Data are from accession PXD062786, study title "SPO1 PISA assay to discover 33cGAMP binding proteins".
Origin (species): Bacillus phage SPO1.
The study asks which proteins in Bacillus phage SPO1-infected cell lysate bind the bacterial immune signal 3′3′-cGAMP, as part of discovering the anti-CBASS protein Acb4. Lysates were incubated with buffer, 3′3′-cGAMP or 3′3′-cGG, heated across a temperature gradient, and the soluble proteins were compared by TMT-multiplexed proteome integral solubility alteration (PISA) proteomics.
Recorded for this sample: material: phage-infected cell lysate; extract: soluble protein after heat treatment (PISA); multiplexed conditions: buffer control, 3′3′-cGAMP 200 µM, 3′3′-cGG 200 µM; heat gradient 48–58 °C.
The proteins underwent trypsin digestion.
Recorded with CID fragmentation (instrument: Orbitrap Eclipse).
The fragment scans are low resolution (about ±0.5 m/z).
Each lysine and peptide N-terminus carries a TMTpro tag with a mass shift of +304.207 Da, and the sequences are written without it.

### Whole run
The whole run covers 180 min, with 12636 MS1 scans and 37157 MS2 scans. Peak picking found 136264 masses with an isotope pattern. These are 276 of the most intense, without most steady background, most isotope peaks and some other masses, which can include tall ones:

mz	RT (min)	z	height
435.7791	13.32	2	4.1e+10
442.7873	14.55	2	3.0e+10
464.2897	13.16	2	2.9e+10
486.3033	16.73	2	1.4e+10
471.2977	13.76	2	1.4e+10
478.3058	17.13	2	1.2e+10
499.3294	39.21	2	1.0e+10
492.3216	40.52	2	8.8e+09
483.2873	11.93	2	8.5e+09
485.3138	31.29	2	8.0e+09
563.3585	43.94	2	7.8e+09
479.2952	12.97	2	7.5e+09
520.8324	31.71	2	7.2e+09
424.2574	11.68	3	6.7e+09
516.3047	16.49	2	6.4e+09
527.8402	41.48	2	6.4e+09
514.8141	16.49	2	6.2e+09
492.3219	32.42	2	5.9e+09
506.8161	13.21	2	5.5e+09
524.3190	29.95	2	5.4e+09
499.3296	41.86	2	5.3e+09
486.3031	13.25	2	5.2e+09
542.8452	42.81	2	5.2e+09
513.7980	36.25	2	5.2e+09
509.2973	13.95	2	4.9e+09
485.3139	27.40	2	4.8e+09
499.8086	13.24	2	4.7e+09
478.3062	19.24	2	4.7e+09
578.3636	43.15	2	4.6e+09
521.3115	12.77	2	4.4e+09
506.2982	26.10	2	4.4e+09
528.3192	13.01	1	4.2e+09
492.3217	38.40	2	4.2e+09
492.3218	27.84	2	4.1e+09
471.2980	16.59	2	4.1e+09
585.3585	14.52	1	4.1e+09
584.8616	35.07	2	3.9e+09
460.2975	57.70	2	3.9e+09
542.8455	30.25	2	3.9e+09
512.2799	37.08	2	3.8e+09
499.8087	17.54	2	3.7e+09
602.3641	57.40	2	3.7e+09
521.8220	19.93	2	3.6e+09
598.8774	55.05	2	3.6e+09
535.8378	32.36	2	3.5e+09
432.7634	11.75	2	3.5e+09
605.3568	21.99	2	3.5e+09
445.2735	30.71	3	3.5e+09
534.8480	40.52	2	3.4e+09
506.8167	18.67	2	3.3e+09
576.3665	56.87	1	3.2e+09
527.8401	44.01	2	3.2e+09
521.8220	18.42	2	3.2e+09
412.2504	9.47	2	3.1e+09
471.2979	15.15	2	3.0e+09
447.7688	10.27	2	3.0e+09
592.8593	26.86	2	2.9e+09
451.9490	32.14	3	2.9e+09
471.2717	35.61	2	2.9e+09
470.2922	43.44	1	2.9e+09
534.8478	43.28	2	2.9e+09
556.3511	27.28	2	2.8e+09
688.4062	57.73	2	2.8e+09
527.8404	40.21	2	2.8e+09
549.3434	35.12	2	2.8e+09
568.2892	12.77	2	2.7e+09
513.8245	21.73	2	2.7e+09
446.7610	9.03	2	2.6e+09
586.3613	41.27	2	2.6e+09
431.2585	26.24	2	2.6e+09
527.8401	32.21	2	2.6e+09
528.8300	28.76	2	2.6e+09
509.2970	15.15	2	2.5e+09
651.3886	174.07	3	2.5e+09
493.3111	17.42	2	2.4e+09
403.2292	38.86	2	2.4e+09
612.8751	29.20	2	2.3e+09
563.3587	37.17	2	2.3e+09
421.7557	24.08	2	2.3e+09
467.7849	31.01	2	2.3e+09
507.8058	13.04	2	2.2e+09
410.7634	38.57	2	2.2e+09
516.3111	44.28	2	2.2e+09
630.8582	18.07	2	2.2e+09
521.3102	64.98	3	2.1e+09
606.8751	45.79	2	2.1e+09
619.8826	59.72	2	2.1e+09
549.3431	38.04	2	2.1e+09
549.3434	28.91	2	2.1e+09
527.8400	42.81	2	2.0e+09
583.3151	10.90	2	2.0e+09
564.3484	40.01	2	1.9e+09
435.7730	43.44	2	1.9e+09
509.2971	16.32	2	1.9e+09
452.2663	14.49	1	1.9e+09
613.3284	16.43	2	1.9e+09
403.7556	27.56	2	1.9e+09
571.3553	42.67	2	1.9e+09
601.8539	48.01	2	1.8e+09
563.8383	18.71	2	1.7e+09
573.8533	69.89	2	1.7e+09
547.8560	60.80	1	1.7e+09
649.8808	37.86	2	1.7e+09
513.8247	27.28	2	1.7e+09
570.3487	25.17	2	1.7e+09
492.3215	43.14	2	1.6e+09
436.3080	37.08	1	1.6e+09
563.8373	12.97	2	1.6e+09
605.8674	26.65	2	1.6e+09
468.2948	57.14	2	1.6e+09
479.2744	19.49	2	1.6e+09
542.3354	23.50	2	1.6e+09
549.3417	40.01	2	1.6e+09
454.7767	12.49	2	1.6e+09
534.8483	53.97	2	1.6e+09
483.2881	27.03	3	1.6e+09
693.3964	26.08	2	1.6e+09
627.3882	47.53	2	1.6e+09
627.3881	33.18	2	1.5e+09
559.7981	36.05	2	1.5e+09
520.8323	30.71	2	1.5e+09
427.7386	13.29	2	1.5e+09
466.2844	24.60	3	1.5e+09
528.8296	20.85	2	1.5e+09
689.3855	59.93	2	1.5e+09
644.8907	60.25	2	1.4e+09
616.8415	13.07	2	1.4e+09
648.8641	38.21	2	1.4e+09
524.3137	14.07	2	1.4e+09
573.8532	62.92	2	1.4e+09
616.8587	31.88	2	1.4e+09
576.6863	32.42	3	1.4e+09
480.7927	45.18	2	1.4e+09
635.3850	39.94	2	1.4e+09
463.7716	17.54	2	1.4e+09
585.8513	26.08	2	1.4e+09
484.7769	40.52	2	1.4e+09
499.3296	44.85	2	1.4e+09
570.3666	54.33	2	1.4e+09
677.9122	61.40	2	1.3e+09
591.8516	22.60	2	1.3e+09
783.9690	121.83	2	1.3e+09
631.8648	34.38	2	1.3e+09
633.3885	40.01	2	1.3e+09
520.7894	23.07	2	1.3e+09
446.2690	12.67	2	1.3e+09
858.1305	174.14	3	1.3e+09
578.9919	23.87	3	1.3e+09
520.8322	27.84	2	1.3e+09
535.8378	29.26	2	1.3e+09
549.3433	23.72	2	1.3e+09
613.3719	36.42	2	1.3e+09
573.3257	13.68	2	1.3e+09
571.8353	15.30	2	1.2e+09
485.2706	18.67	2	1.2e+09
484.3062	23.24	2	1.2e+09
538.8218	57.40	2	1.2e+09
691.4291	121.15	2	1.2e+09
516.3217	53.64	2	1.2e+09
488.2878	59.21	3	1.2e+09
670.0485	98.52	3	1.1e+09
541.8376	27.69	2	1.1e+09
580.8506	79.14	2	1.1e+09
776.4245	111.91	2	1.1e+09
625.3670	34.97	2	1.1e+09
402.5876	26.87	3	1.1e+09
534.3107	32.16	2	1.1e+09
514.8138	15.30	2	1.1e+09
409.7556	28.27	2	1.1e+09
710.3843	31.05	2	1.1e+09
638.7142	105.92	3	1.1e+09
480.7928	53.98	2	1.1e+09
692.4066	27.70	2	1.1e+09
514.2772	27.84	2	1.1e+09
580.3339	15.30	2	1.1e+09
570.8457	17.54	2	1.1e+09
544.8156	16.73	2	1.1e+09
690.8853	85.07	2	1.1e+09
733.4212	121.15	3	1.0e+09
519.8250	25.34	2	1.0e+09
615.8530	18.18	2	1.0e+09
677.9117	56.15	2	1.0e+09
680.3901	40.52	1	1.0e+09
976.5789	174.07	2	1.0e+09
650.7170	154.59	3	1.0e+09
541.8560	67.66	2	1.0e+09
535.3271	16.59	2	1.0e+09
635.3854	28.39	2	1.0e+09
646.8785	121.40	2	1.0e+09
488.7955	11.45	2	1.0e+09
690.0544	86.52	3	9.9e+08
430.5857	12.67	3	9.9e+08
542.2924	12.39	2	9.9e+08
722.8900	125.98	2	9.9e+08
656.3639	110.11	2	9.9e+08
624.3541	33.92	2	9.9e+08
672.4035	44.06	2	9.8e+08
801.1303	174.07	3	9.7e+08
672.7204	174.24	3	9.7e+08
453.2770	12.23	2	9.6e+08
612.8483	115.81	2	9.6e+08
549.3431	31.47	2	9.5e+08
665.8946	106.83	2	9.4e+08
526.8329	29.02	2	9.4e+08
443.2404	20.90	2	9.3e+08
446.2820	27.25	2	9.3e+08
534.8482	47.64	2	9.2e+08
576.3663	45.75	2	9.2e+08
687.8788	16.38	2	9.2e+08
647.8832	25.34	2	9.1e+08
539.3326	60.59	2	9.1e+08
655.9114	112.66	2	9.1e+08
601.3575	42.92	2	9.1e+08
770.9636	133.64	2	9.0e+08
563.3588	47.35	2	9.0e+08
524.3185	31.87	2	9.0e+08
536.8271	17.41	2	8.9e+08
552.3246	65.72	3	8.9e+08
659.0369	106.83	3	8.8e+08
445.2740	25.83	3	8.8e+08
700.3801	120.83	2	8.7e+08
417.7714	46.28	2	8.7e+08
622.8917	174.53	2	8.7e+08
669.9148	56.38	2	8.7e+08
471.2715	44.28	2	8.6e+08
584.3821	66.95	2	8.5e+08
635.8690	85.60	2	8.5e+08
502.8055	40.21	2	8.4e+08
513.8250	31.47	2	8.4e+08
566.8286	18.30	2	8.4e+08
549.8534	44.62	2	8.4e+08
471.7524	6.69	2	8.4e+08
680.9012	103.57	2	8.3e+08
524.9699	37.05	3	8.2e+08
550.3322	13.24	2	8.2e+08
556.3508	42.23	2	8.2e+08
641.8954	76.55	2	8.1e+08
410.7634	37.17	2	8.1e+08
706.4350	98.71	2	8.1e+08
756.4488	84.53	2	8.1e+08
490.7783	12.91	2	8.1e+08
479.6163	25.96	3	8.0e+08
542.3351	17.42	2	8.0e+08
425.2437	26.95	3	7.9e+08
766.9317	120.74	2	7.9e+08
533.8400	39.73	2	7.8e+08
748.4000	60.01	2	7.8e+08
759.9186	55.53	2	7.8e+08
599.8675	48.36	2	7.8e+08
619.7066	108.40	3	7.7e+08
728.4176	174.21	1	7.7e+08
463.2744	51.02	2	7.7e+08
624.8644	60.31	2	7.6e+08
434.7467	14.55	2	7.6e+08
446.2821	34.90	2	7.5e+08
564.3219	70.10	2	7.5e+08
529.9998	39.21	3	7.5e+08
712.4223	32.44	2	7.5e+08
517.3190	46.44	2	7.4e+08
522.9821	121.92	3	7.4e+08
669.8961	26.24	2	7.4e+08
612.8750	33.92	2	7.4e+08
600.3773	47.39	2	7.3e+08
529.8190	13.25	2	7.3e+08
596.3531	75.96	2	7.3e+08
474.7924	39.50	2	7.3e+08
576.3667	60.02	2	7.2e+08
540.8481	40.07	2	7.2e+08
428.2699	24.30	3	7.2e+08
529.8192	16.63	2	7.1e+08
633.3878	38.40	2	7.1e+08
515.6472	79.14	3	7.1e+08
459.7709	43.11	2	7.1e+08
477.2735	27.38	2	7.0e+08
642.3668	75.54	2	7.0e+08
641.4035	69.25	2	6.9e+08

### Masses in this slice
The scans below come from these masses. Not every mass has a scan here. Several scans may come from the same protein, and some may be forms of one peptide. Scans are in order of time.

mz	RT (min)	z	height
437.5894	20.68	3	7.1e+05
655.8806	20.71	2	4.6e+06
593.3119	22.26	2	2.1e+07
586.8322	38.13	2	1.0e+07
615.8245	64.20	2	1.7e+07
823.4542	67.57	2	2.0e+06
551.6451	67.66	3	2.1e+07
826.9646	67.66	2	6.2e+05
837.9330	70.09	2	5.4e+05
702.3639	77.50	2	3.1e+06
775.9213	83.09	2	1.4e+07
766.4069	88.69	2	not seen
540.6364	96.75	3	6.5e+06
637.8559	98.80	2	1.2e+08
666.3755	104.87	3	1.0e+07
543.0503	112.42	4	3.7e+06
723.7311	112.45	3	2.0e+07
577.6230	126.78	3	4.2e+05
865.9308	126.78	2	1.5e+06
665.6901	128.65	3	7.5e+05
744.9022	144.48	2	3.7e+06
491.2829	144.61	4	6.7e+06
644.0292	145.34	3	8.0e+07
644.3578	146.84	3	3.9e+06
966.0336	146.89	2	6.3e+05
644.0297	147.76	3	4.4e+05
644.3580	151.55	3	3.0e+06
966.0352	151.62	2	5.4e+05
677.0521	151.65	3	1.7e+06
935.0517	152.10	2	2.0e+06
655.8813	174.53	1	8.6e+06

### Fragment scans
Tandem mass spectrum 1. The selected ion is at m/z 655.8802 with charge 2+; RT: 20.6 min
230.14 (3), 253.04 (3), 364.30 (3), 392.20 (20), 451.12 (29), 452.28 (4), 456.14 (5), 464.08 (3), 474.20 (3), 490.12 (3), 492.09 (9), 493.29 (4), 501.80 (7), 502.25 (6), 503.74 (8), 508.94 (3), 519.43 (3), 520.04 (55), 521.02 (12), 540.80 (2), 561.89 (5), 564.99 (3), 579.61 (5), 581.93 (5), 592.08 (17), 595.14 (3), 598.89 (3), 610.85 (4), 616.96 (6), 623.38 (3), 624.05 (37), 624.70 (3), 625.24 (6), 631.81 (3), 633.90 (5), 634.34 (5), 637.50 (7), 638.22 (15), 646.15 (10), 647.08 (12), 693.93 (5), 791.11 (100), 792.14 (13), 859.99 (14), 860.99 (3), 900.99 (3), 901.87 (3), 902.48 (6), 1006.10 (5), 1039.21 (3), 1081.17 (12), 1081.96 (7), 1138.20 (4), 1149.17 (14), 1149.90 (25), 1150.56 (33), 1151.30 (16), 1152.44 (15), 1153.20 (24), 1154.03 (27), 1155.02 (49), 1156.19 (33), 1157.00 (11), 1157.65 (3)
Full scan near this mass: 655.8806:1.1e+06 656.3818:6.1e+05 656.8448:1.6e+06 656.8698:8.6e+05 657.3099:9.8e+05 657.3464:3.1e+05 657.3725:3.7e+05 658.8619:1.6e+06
Interpretation: SQPGGEK
Chance of being right: 0.95
Other contenders: none
Matched peaks:
791.11  y5+
520.04  b2+
451.12  y1+
392.20  b1+
859.99  b6+
792.14  y5+ M+1
521.02  b2+ M+1
492.09  a2+
616.96  b3+
502.25  b2-H2O+
452.28  y1+ M+1
860.99  b6+ M+1

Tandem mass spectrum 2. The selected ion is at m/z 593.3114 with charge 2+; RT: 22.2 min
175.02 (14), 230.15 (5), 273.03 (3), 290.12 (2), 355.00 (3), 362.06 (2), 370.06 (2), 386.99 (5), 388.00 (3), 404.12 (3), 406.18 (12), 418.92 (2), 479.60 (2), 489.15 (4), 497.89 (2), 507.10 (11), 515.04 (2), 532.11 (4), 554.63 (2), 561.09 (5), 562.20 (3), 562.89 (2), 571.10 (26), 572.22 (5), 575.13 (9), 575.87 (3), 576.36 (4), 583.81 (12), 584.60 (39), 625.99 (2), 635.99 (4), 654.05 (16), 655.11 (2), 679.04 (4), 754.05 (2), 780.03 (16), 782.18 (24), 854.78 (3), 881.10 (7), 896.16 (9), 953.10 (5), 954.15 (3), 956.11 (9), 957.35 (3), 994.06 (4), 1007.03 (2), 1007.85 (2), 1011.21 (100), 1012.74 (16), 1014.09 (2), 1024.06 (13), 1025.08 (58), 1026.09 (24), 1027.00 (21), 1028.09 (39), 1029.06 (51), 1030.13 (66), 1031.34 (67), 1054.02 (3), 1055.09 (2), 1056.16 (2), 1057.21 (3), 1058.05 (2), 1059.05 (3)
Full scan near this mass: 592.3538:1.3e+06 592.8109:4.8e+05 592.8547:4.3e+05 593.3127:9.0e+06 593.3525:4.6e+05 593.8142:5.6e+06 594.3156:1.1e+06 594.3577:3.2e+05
Interpretation: TTFQNDR
Chance of being right: 0.99
Other contenders: none
Matched peaks:
1011.21  b6+
782.18  b4+
780.03  y6+
654.05  b3+
175.02  y1+
583.81  prec-H2O++
406.18  b1+
507.10  b2+
896.16  b5+
386.99  y3-NH3+
679.04  y5+
532.11  y4+
635.99  b3-H2O+
489.15  b2-H2O+
404.12  y3+
515.04  y4-NH3+
655.11  b3+ M+1

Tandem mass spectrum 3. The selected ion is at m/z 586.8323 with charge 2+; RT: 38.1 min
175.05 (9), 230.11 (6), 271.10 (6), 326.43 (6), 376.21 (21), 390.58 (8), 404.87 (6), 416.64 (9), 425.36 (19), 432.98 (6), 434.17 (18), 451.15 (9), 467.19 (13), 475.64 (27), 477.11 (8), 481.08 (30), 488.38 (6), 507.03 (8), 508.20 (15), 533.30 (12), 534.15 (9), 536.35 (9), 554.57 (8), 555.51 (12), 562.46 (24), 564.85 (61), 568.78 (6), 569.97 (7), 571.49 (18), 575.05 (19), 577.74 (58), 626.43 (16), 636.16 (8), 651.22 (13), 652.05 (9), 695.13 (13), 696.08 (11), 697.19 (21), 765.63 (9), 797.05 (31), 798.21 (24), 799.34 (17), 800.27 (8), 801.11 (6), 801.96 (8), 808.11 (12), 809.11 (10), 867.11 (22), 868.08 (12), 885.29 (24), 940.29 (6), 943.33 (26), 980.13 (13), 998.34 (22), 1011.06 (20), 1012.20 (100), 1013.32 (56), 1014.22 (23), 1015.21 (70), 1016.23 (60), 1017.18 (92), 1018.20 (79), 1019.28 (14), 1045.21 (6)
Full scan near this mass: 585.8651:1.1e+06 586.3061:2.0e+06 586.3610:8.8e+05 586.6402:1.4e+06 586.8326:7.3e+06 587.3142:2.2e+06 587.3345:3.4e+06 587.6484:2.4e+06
Interpretation: ATGYTSIR
Chance of being right: 0.99
Other contenders: none
Matched peaks:
577.74  prec-H2O++
797.05  y7+
885.29  b6+
998.34  b7+
376.21  b1+
697.19  b4+
175.05  y1+
534.15  b3+
477.11  b2+
271.10  y2-NH3+

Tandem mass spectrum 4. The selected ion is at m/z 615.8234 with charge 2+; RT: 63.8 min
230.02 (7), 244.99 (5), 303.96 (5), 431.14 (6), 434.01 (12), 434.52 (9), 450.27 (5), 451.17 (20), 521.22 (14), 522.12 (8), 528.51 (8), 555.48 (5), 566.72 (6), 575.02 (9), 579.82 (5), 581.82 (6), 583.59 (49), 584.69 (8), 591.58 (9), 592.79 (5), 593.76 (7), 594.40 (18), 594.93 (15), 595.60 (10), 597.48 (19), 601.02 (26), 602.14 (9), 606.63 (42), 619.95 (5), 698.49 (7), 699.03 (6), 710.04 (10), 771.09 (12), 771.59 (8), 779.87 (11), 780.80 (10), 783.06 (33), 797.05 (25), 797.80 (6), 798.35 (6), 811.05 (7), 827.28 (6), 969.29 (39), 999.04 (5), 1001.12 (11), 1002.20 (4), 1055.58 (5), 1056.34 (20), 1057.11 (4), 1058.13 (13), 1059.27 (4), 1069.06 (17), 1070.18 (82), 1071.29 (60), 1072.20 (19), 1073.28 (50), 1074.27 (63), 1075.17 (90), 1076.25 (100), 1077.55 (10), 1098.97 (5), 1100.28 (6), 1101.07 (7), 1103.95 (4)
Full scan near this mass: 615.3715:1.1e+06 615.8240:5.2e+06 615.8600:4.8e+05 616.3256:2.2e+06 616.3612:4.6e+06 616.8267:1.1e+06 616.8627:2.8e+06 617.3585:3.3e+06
Interpretation: ESVYWSR
Chance of being right: 0.85
Other contenders: none
Protein: Gp34.84 (34.84, B6V321)
Matched peaks:
606.63  prec-H2O++
969.29  b5+
783.06  b4+
797.05  y6+
1056.34  b6+
521.22  b2+
434.01  b1+
710.04  y5+
431.14  y3-NH3+
244.99  y2-NH3+

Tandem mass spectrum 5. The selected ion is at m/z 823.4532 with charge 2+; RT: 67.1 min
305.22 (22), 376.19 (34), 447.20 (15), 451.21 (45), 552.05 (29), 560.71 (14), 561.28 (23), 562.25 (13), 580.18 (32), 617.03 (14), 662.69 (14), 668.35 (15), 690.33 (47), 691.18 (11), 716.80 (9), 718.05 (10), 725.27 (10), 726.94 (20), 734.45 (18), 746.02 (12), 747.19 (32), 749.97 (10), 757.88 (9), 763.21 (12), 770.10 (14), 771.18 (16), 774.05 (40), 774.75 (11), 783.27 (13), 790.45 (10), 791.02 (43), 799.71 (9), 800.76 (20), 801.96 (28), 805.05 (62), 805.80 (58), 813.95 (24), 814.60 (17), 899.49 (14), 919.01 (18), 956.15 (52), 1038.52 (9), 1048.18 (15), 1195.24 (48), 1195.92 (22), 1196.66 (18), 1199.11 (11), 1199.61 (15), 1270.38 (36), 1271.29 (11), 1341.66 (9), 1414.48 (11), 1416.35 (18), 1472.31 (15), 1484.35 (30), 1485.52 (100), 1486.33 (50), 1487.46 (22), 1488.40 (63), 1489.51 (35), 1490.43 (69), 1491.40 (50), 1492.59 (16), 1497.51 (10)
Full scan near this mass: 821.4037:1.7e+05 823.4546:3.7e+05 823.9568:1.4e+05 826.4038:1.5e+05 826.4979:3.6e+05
Interpretation: AANEGATFEK
Chance of being right: 0.99
Other contenders: none
Matched peaks:
956.15  y6+
1195.24  b9+
690.33  b4+
451.21  y1+
1270.38  y9+
376.19  b1+
747.19  b5+
580.18  y2+
561.28  b3+
814.60  prec-H2O++
447.20  b2+
1199.61  y8+
899.49  y5+
1271.29  y9+ M+1
691.18  b4+ M+1

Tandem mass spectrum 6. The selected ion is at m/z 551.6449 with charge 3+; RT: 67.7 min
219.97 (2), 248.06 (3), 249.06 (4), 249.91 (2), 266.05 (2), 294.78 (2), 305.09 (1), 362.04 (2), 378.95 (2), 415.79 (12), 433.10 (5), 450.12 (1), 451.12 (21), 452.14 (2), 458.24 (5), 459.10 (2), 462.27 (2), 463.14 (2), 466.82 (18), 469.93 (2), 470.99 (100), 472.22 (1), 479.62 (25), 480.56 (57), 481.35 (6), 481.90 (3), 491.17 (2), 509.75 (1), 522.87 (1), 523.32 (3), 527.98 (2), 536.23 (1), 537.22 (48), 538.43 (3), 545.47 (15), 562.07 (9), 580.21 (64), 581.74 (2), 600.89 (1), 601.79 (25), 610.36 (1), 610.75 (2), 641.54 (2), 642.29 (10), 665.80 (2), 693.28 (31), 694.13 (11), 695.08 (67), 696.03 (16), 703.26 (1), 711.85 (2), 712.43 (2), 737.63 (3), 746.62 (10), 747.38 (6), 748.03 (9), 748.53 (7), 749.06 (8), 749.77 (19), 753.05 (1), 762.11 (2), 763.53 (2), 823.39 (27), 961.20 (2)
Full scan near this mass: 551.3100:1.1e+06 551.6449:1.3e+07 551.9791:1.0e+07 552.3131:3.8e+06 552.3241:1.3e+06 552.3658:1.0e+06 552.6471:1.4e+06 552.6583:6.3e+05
Interpretation: QFDQHLEK
Chance of being right: 0.99
Other contenders: none
Matched peaks:
695.08  b3+
580.21  y2+ or b2+
480.56  b5++
537.22  y6++ or b6++
693.28  y3+
823.39  b4+
479.62  y5++
601.79  b7++ or y7-H2O++
451.12  y1+
696.03  b3+ M+1
545.47  prec-H2O+++
415.79  y4++
694.13  y3+ M+1
433.10  b1+
452.14  y1+ M+1

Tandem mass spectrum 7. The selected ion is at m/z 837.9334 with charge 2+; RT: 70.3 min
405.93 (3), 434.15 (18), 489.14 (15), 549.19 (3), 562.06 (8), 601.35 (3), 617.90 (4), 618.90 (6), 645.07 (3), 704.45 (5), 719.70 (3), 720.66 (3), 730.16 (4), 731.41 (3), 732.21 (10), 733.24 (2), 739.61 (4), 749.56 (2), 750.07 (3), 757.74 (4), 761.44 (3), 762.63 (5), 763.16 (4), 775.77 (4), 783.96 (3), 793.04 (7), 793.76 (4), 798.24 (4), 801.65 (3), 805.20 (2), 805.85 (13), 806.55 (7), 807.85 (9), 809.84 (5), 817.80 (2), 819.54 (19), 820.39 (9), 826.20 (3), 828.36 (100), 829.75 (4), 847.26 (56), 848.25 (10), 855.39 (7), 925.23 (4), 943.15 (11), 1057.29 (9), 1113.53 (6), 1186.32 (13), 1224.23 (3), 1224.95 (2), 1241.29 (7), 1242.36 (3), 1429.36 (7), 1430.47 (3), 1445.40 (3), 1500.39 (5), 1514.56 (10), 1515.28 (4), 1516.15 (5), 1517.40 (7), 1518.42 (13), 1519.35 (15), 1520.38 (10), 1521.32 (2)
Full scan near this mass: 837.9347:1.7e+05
Interpretation: EQGLDPIEGGEAR
Chance of being right: 0.99
Other contenders: none
Protein: Gp34.74 (34.74, B6V315)
Matched peaks:
828.36  y8+
847.26  b5+
434.15  b1+
489.14  y5+
1186.32  b8+
943.15  y9+
848.25  b5+ M+1
732.21  b4+
1057.29  b7+
562.06  b2+
1429.36  b11+
1241.29  y12+
618.90  b3+
1500.39  b12+
617.90  y6+
925.23  y9-H2O+
1242.36  y12+ M+1
405.93  a1+
1430.47  b11+ M+1
733.24  b4+ M+1

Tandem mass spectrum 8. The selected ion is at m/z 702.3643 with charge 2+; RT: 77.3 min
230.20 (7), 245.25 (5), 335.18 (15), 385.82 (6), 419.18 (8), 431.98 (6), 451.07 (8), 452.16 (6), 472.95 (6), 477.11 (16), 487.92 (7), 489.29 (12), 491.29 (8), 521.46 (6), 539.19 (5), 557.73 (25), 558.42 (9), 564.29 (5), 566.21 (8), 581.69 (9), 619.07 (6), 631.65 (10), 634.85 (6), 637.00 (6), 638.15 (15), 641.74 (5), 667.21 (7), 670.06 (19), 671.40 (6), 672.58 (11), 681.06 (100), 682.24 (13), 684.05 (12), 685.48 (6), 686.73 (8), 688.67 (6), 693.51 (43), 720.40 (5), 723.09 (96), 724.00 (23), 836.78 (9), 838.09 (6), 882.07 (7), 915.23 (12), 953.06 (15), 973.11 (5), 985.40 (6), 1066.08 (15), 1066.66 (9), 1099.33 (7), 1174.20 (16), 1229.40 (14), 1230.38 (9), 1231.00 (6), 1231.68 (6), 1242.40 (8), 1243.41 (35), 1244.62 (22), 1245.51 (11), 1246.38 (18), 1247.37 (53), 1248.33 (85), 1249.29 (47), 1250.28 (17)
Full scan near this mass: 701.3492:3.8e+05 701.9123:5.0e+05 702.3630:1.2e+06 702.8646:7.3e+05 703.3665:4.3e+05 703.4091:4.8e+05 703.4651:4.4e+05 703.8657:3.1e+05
Interpretation: NFDSNALYR
Chance of being right: 0.99
Other contenders: none
Matched peaks:
681.06  b3+
723.09  y6+
693.51  prec-H2O++
724.00  y6+ M+1
1229.40  b8+
682.24  b3+ M+1
1230.38  b8+ M+1
566.21  b2+
451.07  y3+
882.07  b5+
619.07  y5-NH3+
838.09  y7+

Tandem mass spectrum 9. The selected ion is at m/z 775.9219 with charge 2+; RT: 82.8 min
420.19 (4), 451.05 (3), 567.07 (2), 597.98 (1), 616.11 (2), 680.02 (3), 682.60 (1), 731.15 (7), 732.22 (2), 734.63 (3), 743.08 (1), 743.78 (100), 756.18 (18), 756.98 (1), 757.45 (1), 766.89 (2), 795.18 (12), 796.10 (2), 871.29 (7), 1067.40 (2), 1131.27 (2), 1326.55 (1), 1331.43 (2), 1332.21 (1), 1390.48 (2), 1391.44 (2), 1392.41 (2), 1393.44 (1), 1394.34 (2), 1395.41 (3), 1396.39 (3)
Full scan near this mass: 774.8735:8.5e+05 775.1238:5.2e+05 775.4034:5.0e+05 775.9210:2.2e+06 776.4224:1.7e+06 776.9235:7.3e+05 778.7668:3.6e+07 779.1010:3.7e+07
Interpretation: DM[Oxidation]IN[Deamidated]GTFK
Chance of being right: 0.99
Other contenders: none
Matched peaks:
756.18  y4+
795.18  b4+
871.29  y5+
420.19  b1+
680.02  b3+
451.05  y1+
766.89  prec-H2O++
1131.27  y7+
796.10  b4+ M+1
756.98  y4+ M+1

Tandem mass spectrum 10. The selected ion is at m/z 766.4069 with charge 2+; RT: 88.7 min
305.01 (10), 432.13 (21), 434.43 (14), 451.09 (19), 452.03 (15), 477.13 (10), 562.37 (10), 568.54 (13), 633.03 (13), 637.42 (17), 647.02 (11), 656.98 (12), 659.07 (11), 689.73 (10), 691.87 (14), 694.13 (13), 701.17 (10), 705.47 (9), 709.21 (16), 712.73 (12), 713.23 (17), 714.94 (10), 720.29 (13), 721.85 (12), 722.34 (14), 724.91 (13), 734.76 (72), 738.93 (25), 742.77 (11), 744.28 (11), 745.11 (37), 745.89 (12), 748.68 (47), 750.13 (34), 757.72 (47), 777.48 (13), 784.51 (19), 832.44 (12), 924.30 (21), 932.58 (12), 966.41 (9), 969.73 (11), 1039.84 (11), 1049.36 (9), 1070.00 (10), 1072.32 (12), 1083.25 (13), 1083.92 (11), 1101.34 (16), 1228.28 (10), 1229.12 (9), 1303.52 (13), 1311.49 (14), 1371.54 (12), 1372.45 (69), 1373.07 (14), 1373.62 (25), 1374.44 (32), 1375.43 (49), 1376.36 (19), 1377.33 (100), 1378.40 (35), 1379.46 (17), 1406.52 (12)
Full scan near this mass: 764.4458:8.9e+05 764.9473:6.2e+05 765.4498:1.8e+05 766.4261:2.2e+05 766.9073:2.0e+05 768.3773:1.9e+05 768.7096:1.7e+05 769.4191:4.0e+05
Interpretation: no confident match

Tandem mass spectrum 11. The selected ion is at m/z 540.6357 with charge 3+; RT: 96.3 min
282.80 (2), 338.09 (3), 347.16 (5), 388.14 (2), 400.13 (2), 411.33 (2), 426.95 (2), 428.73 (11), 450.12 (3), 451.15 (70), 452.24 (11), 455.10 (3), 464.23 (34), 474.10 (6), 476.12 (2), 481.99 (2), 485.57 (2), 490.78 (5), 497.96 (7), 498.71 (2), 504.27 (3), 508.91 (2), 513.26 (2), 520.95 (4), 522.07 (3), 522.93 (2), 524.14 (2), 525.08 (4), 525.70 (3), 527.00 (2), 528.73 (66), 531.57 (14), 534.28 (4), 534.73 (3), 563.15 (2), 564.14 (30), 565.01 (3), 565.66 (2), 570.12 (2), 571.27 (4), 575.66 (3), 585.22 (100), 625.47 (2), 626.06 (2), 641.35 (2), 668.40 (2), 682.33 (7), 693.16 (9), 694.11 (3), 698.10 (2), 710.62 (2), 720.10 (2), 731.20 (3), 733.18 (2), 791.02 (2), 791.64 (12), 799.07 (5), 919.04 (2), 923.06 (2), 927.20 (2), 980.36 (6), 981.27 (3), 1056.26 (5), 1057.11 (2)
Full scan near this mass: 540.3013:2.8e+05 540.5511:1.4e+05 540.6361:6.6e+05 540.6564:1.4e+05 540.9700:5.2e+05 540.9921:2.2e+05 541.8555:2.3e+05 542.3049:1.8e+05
Interpretation: FEAM[Oxidation]GAEIK
Chance of being right: 0.98
Other contenders: none
Matched peaks:
585.22  b8++ or y8++
451.15  y1+
528.73  b7++
464.23  b6++
564.14  y2+
428.73  b5++
452.24  y1+ M+1
693.16  y3+
799.07  b4+
1056.26  b7+
694.11  y3+ M+1
565.01  y2+ M+1
411.33  y5++
927.20  b6+
1057.11  b7+ M+1

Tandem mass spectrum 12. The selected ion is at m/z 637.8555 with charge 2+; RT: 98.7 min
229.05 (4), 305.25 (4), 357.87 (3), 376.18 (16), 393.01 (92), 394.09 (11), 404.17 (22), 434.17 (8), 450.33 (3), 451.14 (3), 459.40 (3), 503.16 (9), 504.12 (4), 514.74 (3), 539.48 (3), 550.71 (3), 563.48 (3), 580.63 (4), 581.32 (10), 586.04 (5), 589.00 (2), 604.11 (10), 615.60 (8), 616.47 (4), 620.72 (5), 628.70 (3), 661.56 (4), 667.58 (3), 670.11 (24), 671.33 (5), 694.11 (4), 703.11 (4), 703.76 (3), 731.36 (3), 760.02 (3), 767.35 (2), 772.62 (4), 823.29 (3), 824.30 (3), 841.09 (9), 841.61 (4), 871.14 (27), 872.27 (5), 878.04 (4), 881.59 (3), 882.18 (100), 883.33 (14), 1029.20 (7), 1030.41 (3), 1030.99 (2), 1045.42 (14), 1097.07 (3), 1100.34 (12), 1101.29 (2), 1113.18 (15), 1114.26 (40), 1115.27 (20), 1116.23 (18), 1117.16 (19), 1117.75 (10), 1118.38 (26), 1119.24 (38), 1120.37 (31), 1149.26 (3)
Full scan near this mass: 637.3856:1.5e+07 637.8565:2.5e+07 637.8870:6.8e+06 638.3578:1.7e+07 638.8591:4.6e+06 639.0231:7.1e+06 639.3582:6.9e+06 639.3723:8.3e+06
Interpretation: VVTYDFAR
Chance of being right: 0.99
Other contenders: none
Matched peaks:
882.18  b5+
393.01  y3+
871.14  y7+
404.17  b1+
376.18  a1+
883.33  b5+ M+1
1100.34  b7+
394.09  y3+ M+1
604.11  b3+
503.16  b2+
1029.20  b6+
872.27  y7+ M+1
586.04  b3-H2O+
504.12  b2+ M+1
229.05  y2-NH3+
628.70  prec-H2O++
1101.29  b7+ M+1
767.35  b4+

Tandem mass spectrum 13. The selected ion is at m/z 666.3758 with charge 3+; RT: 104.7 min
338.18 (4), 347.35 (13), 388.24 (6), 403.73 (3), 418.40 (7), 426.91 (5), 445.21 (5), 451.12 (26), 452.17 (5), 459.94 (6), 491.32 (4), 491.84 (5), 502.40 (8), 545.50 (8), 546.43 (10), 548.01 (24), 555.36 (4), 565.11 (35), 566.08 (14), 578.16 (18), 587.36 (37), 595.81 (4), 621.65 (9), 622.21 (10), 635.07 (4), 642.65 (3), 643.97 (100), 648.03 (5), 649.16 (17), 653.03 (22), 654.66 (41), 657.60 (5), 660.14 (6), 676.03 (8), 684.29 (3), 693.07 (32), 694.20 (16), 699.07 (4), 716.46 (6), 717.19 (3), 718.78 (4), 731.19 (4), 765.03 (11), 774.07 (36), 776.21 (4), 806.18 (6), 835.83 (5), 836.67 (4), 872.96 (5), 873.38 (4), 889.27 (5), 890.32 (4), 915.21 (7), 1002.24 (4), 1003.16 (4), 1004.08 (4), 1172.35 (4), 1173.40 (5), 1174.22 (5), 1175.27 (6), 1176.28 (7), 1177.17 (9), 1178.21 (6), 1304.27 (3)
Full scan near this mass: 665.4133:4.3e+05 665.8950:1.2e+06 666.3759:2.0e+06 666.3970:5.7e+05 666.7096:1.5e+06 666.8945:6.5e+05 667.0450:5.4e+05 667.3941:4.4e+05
Interpretation: NVEELNSTLQNK
Chance of being right: 0.99
Other contenders: none
Matched peaks:
643.97  b9-H2O++
587.36  b8-H2O++
774.07  b11++
565.11  y2+
693.07  y3+
451.12  y1+
548.01  y2-NH3+
653.03  b9++
694.20  y3+ M+1
566.08  y2+ M+1
347.35  y3++
765.03  b11-H2O++
502.40  b6++
545.50  b7++ or y7-H2O++
806.18  y4+
1173.40  b8-H2O+
452.17  y1+ M+1
1174.22  b8-H2O+ M+1
776.21  b4+

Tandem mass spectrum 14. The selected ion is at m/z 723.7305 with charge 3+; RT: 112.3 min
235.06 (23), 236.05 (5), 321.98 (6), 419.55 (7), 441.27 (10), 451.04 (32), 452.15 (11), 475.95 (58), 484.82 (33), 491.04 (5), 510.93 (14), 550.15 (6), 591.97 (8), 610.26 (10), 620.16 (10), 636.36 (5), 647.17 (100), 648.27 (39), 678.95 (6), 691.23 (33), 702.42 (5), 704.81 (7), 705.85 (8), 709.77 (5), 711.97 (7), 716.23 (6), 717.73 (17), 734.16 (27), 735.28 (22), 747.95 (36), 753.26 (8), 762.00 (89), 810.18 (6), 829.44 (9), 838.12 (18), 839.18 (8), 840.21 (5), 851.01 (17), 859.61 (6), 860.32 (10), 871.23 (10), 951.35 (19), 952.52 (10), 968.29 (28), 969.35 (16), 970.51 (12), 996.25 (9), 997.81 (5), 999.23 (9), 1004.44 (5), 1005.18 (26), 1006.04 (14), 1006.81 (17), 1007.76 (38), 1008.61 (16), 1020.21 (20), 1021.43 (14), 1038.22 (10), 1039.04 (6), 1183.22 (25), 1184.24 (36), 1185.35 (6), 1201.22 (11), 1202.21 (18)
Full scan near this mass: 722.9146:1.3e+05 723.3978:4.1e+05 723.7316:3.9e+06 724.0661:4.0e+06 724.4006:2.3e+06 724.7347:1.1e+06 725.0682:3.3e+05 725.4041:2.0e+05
Interpretation: GEEAFISYPHSPVK
Chance of being right: 0.99
Other contenders: none
Matched peaks:
647.17  y3+
762.00  b11++
648.27  y3+ M+1
691.23  b4+
484.82  y6++
451.04  y1+
968.29  y6+
734.16  y4+
1020.21  b7-H2O+
951.35  b6+ or y6-NH3+
838.12  b5+
717.73  prec-H2O+++
969.35  y6+ M+1
1201.22  b8+
452.15  y1+ M+1
871.23  y5+
620.16  b3+
1038.22  b7+
860.32  b13++
839.18  b5+ M+1
1039.04  b7+ M+1
716.23  y4-H2O+
550.15  y2+
491.04  b2+

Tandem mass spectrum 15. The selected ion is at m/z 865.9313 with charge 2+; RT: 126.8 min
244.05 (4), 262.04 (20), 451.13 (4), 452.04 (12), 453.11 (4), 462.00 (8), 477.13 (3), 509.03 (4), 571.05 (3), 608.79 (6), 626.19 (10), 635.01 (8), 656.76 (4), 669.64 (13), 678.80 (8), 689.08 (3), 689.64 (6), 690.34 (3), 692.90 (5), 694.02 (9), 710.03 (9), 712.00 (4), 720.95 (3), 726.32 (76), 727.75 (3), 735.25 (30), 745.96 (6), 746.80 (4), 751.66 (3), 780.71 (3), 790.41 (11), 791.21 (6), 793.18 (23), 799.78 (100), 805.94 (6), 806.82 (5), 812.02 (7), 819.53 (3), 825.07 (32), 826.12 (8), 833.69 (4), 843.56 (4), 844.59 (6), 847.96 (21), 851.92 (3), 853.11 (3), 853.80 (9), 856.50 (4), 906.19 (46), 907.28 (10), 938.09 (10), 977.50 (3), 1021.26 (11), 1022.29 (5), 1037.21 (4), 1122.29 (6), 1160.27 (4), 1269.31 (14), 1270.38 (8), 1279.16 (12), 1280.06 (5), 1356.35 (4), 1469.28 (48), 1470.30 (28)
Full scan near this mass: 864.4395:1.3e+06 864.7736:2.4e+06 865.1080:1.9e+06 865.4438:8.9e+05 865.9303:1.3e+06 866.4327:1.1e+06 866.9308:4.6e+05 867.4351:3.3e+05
Interpretation: FGGQVLDTM[Oxidation]SIEN
Chance of being right: 0.99
Other contenders: none
Matched peaks:
1469.28  b11+
906.19  b6+
825.07  y7+
1470.30  b11+ M+1
793.18  b5+
262.04  y2+
1269.31  b9+
1279.16  y12+
452.04  b1+
1021.26  b7+
938.09  y8+
907.28  b6+ M+1
710.03  y6+
694.02  b4+
1270.38  b9+ M+1
462.00  y4+
826.12  y7+ M+1
608.79  y5+
1122.29  b8+
1280.06  y12+ M+1
1022.29  b7+ M+1
692.90  y6-NH3+
1356.35  b10+
509.03  b2+
1037.21  y9+
453.11  b1+ M+1

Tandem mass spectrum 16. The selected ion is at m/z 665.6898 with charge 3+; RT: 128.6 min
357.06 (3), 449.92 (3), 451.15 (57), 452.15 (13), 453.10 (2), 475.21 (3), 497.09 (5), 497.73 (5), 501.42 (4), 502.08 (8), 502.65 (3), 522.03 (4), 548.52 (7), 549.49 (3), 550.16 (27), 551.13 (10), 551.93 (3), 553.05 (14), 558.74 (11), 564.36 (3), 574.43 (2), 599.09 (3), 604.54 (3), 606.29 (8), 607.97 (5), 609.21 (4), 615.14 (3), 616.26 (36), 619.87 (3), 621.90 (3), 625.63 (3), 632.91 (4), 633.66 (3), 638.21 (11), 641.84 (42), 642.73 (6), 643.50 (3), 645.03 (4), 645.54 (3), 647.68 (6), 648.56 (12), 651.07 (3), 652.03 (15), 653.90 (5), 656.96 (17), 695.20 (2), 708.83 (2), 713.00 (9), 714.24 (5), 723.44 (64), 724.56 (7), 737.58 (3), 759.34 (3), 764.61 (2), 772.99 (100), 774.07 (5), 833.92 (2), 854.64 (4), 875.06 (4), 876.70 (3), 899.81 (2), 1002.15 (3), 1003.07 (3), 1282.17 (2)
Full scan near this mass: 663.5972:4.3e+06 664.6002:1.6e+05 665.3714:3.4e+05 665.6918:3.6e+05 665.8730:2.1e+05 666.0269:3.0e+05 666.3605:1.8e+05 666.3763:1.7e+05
Interpretation: GVTEEEFDAYVK
Chance of being right: 0.55
Other contenders: none
Protein: Gp34.84 (34.84, B6V321), if the peptide is right
Matched peaks:
772.99  b11++
723.44  b10++
451.15  y1+
641.84  b9++
550.16  y2+
452.15  y1+ M+1
551.13  y2+ M+1
713.00  y3+
606.29  b8++
475.21  b6++

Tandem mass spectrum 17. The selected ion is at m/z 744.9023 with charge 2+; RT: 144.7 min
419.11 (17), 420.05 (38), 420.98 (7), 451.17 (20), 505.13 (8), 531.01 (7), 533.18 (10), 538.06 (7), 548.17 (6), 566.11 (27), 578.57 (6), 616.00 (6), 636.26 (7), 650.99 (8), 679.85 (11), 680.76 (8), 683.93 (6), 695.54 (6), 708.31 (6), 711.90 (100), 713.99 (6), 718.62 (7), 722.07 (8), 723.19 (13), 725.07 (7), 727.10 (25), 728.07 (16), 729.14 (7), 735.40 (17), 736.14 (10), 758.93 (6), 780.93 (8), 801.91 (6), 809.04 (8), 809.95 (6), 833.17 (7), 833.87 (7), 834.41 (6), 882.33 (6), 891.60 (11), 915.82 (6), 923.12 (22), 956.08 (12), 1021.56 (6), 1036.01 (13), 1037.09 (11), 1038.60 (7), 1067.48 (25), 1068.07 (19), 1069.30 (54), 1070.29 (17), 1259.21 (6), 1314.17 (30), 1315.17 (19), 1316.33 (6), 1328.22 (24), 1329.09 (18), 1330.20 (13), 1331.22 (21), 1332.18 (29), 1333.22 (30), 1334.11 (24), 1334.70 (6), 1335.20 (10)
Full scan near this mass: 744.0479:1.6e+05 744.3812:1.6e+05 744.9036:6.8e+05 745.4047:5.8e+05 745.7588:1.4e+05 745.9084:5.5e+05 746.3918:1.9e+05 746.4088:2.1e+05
Interpretation: DIFSGVIYDR
Chance of being right: 0.98
Other contenders: none
Matched peaks:
1069.30  y9+
420.05  b1+
566.11  y4+
923.12  b6+
1070.29  y9+ M+1
956.08  y8+
533.18  b2+
722.07  y6+
505.13  a2+
420.98  b1+ M+1
548.17  y4-H2O+

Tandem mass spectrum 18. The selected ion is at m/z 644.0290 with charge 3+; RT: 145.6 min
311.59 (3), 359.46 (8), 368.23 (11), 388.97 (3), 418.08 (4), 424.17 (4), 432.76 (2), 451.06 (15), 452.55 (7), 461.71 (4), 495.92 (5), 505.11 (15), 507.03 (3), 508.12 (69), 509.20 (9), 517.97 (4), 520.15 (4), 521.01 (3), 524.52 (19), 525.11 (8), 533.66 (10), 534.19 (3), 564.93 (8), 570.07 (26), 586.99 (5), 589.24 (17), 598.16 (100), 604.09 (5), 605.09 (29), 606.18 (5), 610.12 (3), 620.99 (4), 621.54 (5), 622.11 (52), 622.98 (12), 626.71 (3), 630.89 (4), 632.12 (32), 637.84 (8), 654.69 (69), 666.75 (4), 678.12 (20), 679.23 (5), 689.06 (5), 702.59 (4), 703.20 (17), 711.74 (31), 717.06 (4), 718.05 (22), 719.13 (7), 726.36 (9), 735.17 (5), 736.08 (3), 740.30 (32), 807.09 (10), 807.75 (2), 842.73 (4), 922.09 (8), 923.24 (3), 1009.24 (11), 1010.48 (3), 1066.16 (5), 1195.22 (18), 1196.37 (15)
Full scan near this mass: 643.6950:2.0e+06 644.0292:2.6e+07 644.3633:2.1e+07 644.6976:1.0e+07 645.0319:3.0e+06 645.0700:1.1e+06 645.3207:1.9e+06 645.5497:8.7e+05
Interpretation: LFIEDSGELNGK
Chance of being right: 0.99
Other contenders: none
Matched peaks:
598.16  b8++
654.69  b9++
508.12  y2+
622.11  y3+
740.30  b11++
711.74  b10++
605.09  y3-NH3+
718.05  y4-NH3+
678.12  b3+
524.52  b7-H2O++
1195.22  b8+
589.24  b8-H2O++
1196.37  b8+ M+1
505.11  b6++ or y7++
451.06  y1+
622.98  y3+ M+1
1009.24  b6+
368.23  y4++
533.66  b7++
807.09  b4+
509.20  y2+ M+1
922.09  b5+
719.13  y4-NH3+ M+1
604.09  y3-H2O+
606.18  y3-NH3+ M+1
735.17  y4+
1066.16  b7+
679.23  b3+ M+1
418.08  b1+
923.24  b5+ M+1
626.71  y9++

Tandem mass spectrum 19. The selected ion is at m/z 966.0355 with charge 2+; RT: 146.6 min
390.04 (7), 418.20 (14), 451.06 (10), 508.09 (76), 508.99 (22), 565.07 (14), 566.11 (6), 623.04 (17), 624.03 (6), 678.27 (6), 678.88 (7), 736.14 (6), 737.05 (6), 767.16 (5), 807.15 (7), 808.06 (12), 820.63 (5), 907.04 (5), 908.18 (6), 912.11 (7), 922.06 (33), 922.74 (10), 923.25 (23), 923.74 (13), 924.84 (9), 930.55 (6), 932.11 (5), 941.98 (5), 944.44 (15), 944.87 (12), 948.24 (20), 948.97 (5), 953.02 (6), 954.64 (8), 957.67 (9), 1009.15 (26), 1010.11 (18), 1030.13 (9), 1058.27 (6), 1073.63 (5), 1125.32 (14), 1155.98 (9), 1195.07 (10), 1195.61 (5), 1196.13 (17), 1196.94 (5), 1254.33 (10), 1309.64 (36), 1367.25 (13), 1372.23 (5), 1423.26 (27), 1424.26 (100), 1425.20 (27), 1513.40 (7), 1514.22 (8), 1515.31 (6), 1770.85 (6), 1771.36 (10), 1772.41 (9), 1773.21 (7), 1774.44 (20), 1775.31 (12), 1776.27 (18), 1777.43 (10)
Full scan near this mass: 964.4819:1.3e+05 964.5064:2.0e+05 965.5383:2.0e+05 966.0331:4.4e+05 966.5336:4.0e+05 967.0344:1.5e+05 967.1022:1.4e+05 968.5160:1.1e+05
Compared with scan 18, this peptide measures about 0.99 Da heavier. The peaks in common include that scan's b1+, b3+, b4+, y1+ and y2+.
Interpretation: LFIEDSGELN[Deamidated]GK
Chance of being right: 0.98
Other contenders: none
Matched peaks:
508.09  y2+
922.06  y6+
1423.26  b10+
1009.15  y7+ or b6+
508.99  y2+ M+1
623.04  y3+
565.07  b2+
418.20  b1+
451.06  y1+
390.04  a1+
807.15  b4+
1513.40  y11+
566.11  b2+ M+1
624.03  y3+ M+1
736.14  y4+
678.27  b3+

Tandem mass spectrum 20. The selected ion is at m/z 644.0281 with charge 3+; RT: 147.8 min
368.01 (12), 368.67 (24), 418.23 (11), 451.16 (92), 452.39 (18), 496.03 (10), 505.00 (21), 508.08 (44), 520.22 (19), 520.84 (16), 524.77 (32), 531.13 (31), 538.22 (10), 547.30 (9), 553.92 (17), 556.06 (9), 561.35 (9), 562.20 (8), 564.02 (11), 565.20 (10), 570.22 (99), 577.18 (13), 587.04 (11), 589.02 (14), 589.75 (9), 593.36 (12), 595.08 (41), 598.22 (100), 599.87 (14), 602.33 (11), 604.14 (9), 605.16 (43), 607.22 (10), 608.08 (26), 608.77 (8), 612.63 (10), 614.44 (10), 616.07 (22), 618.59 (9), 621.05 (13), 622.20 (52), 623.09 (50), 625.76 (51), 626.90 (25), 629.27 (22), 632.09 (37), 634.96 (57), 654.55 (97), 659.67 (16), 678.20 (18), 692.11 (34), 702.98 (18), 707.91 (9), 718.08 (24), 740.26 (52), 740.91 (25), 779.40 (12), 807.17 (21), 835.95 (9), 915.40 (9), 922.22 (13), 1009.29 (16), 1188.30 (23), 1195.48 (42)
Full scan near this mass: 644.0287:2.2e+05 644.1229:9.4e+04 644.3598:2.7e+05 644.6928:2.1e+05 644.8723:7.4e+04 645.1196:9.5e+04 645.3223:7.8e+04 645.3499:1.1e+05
Same precursor as scan 18, but 2 min later. Shared peaks include scan 18's b6+, b8+, b8++, b9++, b11++, y1+, y2+ and y3+.
Interpretation: LFIEDSGELNGK
Chance of being right: 0.99
Other contenders: none
Matched peaks:
598.22  b8++
654.55  b9++
451.16  y1+
740.26  b11++
622.20  y3+
508.08  y2+
1195.48  b8+
524.77  b7-H2O++
807.17  b4+
505.00  y7++ or b6++
678.20  b3+
1009.29  b6+
922.22  b5+
418.23  b1+
547.30  b2-H2O+
604.14  y3-H2O+

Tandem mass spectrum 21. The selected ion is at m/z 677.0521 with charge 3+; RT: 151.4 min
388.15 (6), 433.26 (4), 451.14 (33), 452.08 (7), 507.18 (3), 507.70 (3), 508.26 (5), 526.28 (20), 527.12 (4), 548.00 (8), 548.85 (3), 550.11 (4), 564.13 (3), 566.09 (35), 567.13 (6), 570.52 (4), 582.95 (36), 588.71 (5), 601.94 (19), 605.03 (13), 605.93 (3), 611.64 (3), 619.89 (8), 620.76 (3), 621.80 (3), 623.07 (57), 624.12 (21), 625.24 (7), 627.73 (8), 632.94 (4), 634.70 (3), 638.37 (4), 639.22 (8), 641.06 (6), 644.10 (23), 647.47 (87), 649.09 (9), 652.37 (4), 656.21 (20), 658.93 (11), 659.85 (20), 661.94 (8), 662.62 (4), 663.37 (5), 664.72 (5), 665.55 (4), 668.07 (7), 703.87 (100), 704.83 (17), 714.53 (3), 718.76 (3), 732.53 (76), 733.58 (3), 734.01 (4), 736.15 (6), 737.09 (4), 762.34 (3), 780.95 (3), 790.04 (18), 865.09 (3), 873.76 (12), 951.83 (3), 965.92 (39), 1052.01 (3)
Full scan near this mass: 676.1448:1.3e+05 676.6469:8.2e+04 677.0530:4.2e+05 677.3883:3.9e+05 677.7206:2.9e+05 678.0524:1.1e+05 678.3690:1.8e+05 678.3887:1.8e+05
Interpretation: QQVYEVIELGDK
Chance of being right: 0.99
Other contenders: none
Matched peaks:
703.87  b9++
647.47  b8++
732.53  b10++
623.07  y3+
582.95  b7++
566.09  y2+
451.14  y1+
624.12  y3+ M+1
526.28  b6++
790.04  b11++ or y11-H2O++
605.03  y3-H2O+
452.08  y1+ M+1
567.13  y2+ M+1
736.15  y4+
605.93  y3-H2O+ M+1

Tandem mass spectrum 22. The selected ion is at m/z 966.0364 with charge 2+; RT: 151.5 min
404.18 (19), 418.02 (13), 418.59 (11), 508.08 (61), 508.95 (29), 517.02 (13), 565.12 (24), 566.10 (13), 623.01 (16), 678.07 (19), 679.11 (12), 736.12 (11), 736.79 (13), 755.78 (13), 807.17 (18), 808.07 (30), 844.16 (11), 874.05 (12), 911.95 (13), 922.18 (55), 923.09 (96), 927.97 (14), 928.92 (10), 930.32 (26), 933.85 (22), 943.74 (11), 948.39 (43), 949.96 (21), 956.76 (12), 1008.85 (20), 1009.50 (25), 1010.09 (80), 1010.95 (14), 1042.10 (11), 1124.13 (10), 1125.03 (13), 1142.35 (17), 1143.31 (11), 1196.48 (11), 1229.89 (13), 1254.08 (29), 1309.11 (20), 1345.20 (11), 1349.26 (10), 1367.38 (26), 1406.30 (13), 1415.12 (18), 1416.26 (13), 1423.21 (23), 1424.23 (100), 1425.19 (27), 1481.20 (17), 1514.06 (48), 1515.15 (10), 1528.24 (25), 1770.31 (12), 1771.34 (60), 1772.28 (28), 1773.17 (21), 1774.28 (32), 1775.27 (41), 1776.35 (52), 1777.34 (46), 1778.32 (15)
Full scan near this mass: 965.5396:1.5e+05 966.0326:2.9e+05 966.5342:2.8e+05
Same precursor as scan 19, but 5 min later. Shared peaks include that scan's b1+, b2+, b4+, y2+, y3+ and y4+.
Interpretation: LFIEDSGELN[Deamidated]GK
Chance of being right: 0.95
Other contenders: none
Matched peaks:
508.08  y2+
922.18  y6+ or b5+
1009.50  y7+ or b6+
565.12  b2+
807.17  b4+
623.01  y3+
418.02  b1+
956.76  prec-H2O++
736.12  y4+

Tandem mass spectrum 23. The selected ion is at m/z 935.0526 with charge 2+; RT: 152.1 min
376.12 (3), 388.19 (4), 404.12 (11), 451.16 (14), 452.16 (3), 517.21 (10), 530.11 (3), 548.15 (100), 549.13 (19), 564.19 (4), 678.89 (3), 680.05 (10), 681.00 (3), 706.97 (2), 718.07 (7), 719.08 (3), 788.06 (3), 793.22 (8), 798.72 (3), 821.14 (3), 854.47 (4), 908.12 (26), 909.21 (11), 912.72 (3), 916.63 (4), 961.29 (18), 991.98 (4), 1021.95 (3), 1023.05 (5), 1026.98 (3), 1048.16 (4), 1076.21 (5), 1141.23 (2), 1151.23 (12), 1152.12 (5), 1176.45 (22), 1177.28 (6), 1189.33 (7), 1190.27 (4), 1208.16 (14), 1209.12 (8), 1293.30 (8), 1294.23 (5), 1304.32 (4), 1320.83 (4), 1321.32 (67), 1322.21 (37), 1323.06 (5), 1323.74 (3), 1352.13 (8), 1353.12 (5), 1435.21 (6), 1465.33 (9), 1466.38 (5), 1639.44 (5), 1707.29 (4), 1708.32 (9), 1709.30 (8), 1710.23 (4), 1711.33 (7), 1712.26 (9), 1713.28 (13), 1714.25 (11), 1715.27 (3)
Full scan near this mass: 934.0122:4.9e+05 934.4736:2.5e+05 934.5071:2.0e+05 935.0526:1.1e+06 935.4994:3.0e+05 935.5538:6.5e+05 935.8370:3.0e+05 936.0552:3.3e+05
Interpretation: VLYLDNEGIPK
Chance of being right: 0.99
Other contenders: none
Protein: Gp34.84 (34.84, B6V321)
Matched peaks:
548.15  y2+
1321.32  b9+
1322.21  b9+ M+1
908.12  b5+
549.13  y2+ M+1
961.29  y6+
451.16  y1+
1208.16  b8+
1151.23  b7+
909.21  b5+ M+1
404.12  b1+
680.05  b3+
517.21  b2+
1465.33  y10+
793.22  b4+
1209.12  b8+ M+1
1189.33  y8+
718.07  y4+
1152.12  b7+ M+1
1466.38  y10+ M+1
1076.21  y7+
1304.32  b9-NH3+
376.12  a1+
452.16  y1+ M+1
719.08  y4+ M+1
530.11  y2-H2O+
681.00  b3+ M+1

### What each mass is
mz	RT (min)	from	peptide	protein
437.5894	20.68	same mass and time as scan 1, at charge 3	SQPGGEK	-
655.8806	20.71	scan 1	SQPGGEK	-
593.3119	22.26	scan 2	TTFQNDR	-
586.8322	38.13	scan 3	ATGYTSIR	-
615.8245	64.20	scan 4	ESVYWSR	Gp34.84 (B6V321)
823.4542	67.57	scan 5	AANEGATFEK	-
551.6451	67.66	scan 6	QFDQHLEK	-
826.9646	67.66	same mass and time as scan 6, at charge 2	QFDQHLEK	-
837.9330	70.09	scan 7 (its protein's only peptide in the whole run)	EQGLDPIEGGEAR	Gp34.74 (B6V315) (rests on one peptide)
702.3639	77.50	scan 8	NFDSNALYR	-
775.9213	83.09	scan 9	DM[Oxidation]IN[Deamidated]GTFK	-
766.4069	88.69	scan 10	unlabelled	-
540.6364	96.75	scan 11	FEAM[Oxidation]GAEIK	-
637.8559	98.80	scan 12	VVTYDFAR	-
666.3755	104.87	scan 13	NVEELNSTLQNK	-
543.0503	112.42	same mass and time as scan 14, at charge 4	GEEAFISYPHSPVK	-
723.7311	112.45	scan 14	GEEAFISYPHSPVK	-
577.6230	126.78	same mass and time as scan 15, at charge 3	FGGQVLDTM[Oxidation]SIEN	-
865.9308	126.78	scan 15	FGGQVLDTM[Oxidation]SIEN	-
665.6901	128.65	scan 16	GVTEEEFDAYVK (uncertain)	Gp34.84 (B6V321), if the peptide is right
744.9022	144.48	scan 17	DIFSGVIYDR	-
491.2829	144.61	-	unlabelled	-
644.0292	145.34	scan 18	LFIEDSGELNGK	-
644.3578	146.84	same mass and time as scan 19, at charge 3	LFIEDSGELN[Deamidated]GK	-
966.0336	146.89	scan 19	LFIEDSGELN[Deamidated]GK	-
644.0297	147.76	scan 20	LFIEDSGELNGK	-
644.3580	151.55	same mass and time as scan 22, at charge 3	LFIEDSGELN[Deamidated]GK	-
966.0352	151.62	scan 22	LFIEDSGELN[Deamidated]GK	-
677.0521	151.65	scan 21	QQVYEVIELGDK	-
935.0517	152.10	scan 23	VLYLDNEGIPK	Gp34.84 (B6V321)
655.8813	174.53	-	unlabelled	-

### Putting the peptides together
- Scans 4 and 23: 2 peptides of Gp34.84 (34.84, B6V321). These scans cover residues 57-67 and 103-109 of its 125 residues. Scan 16 may belong here too.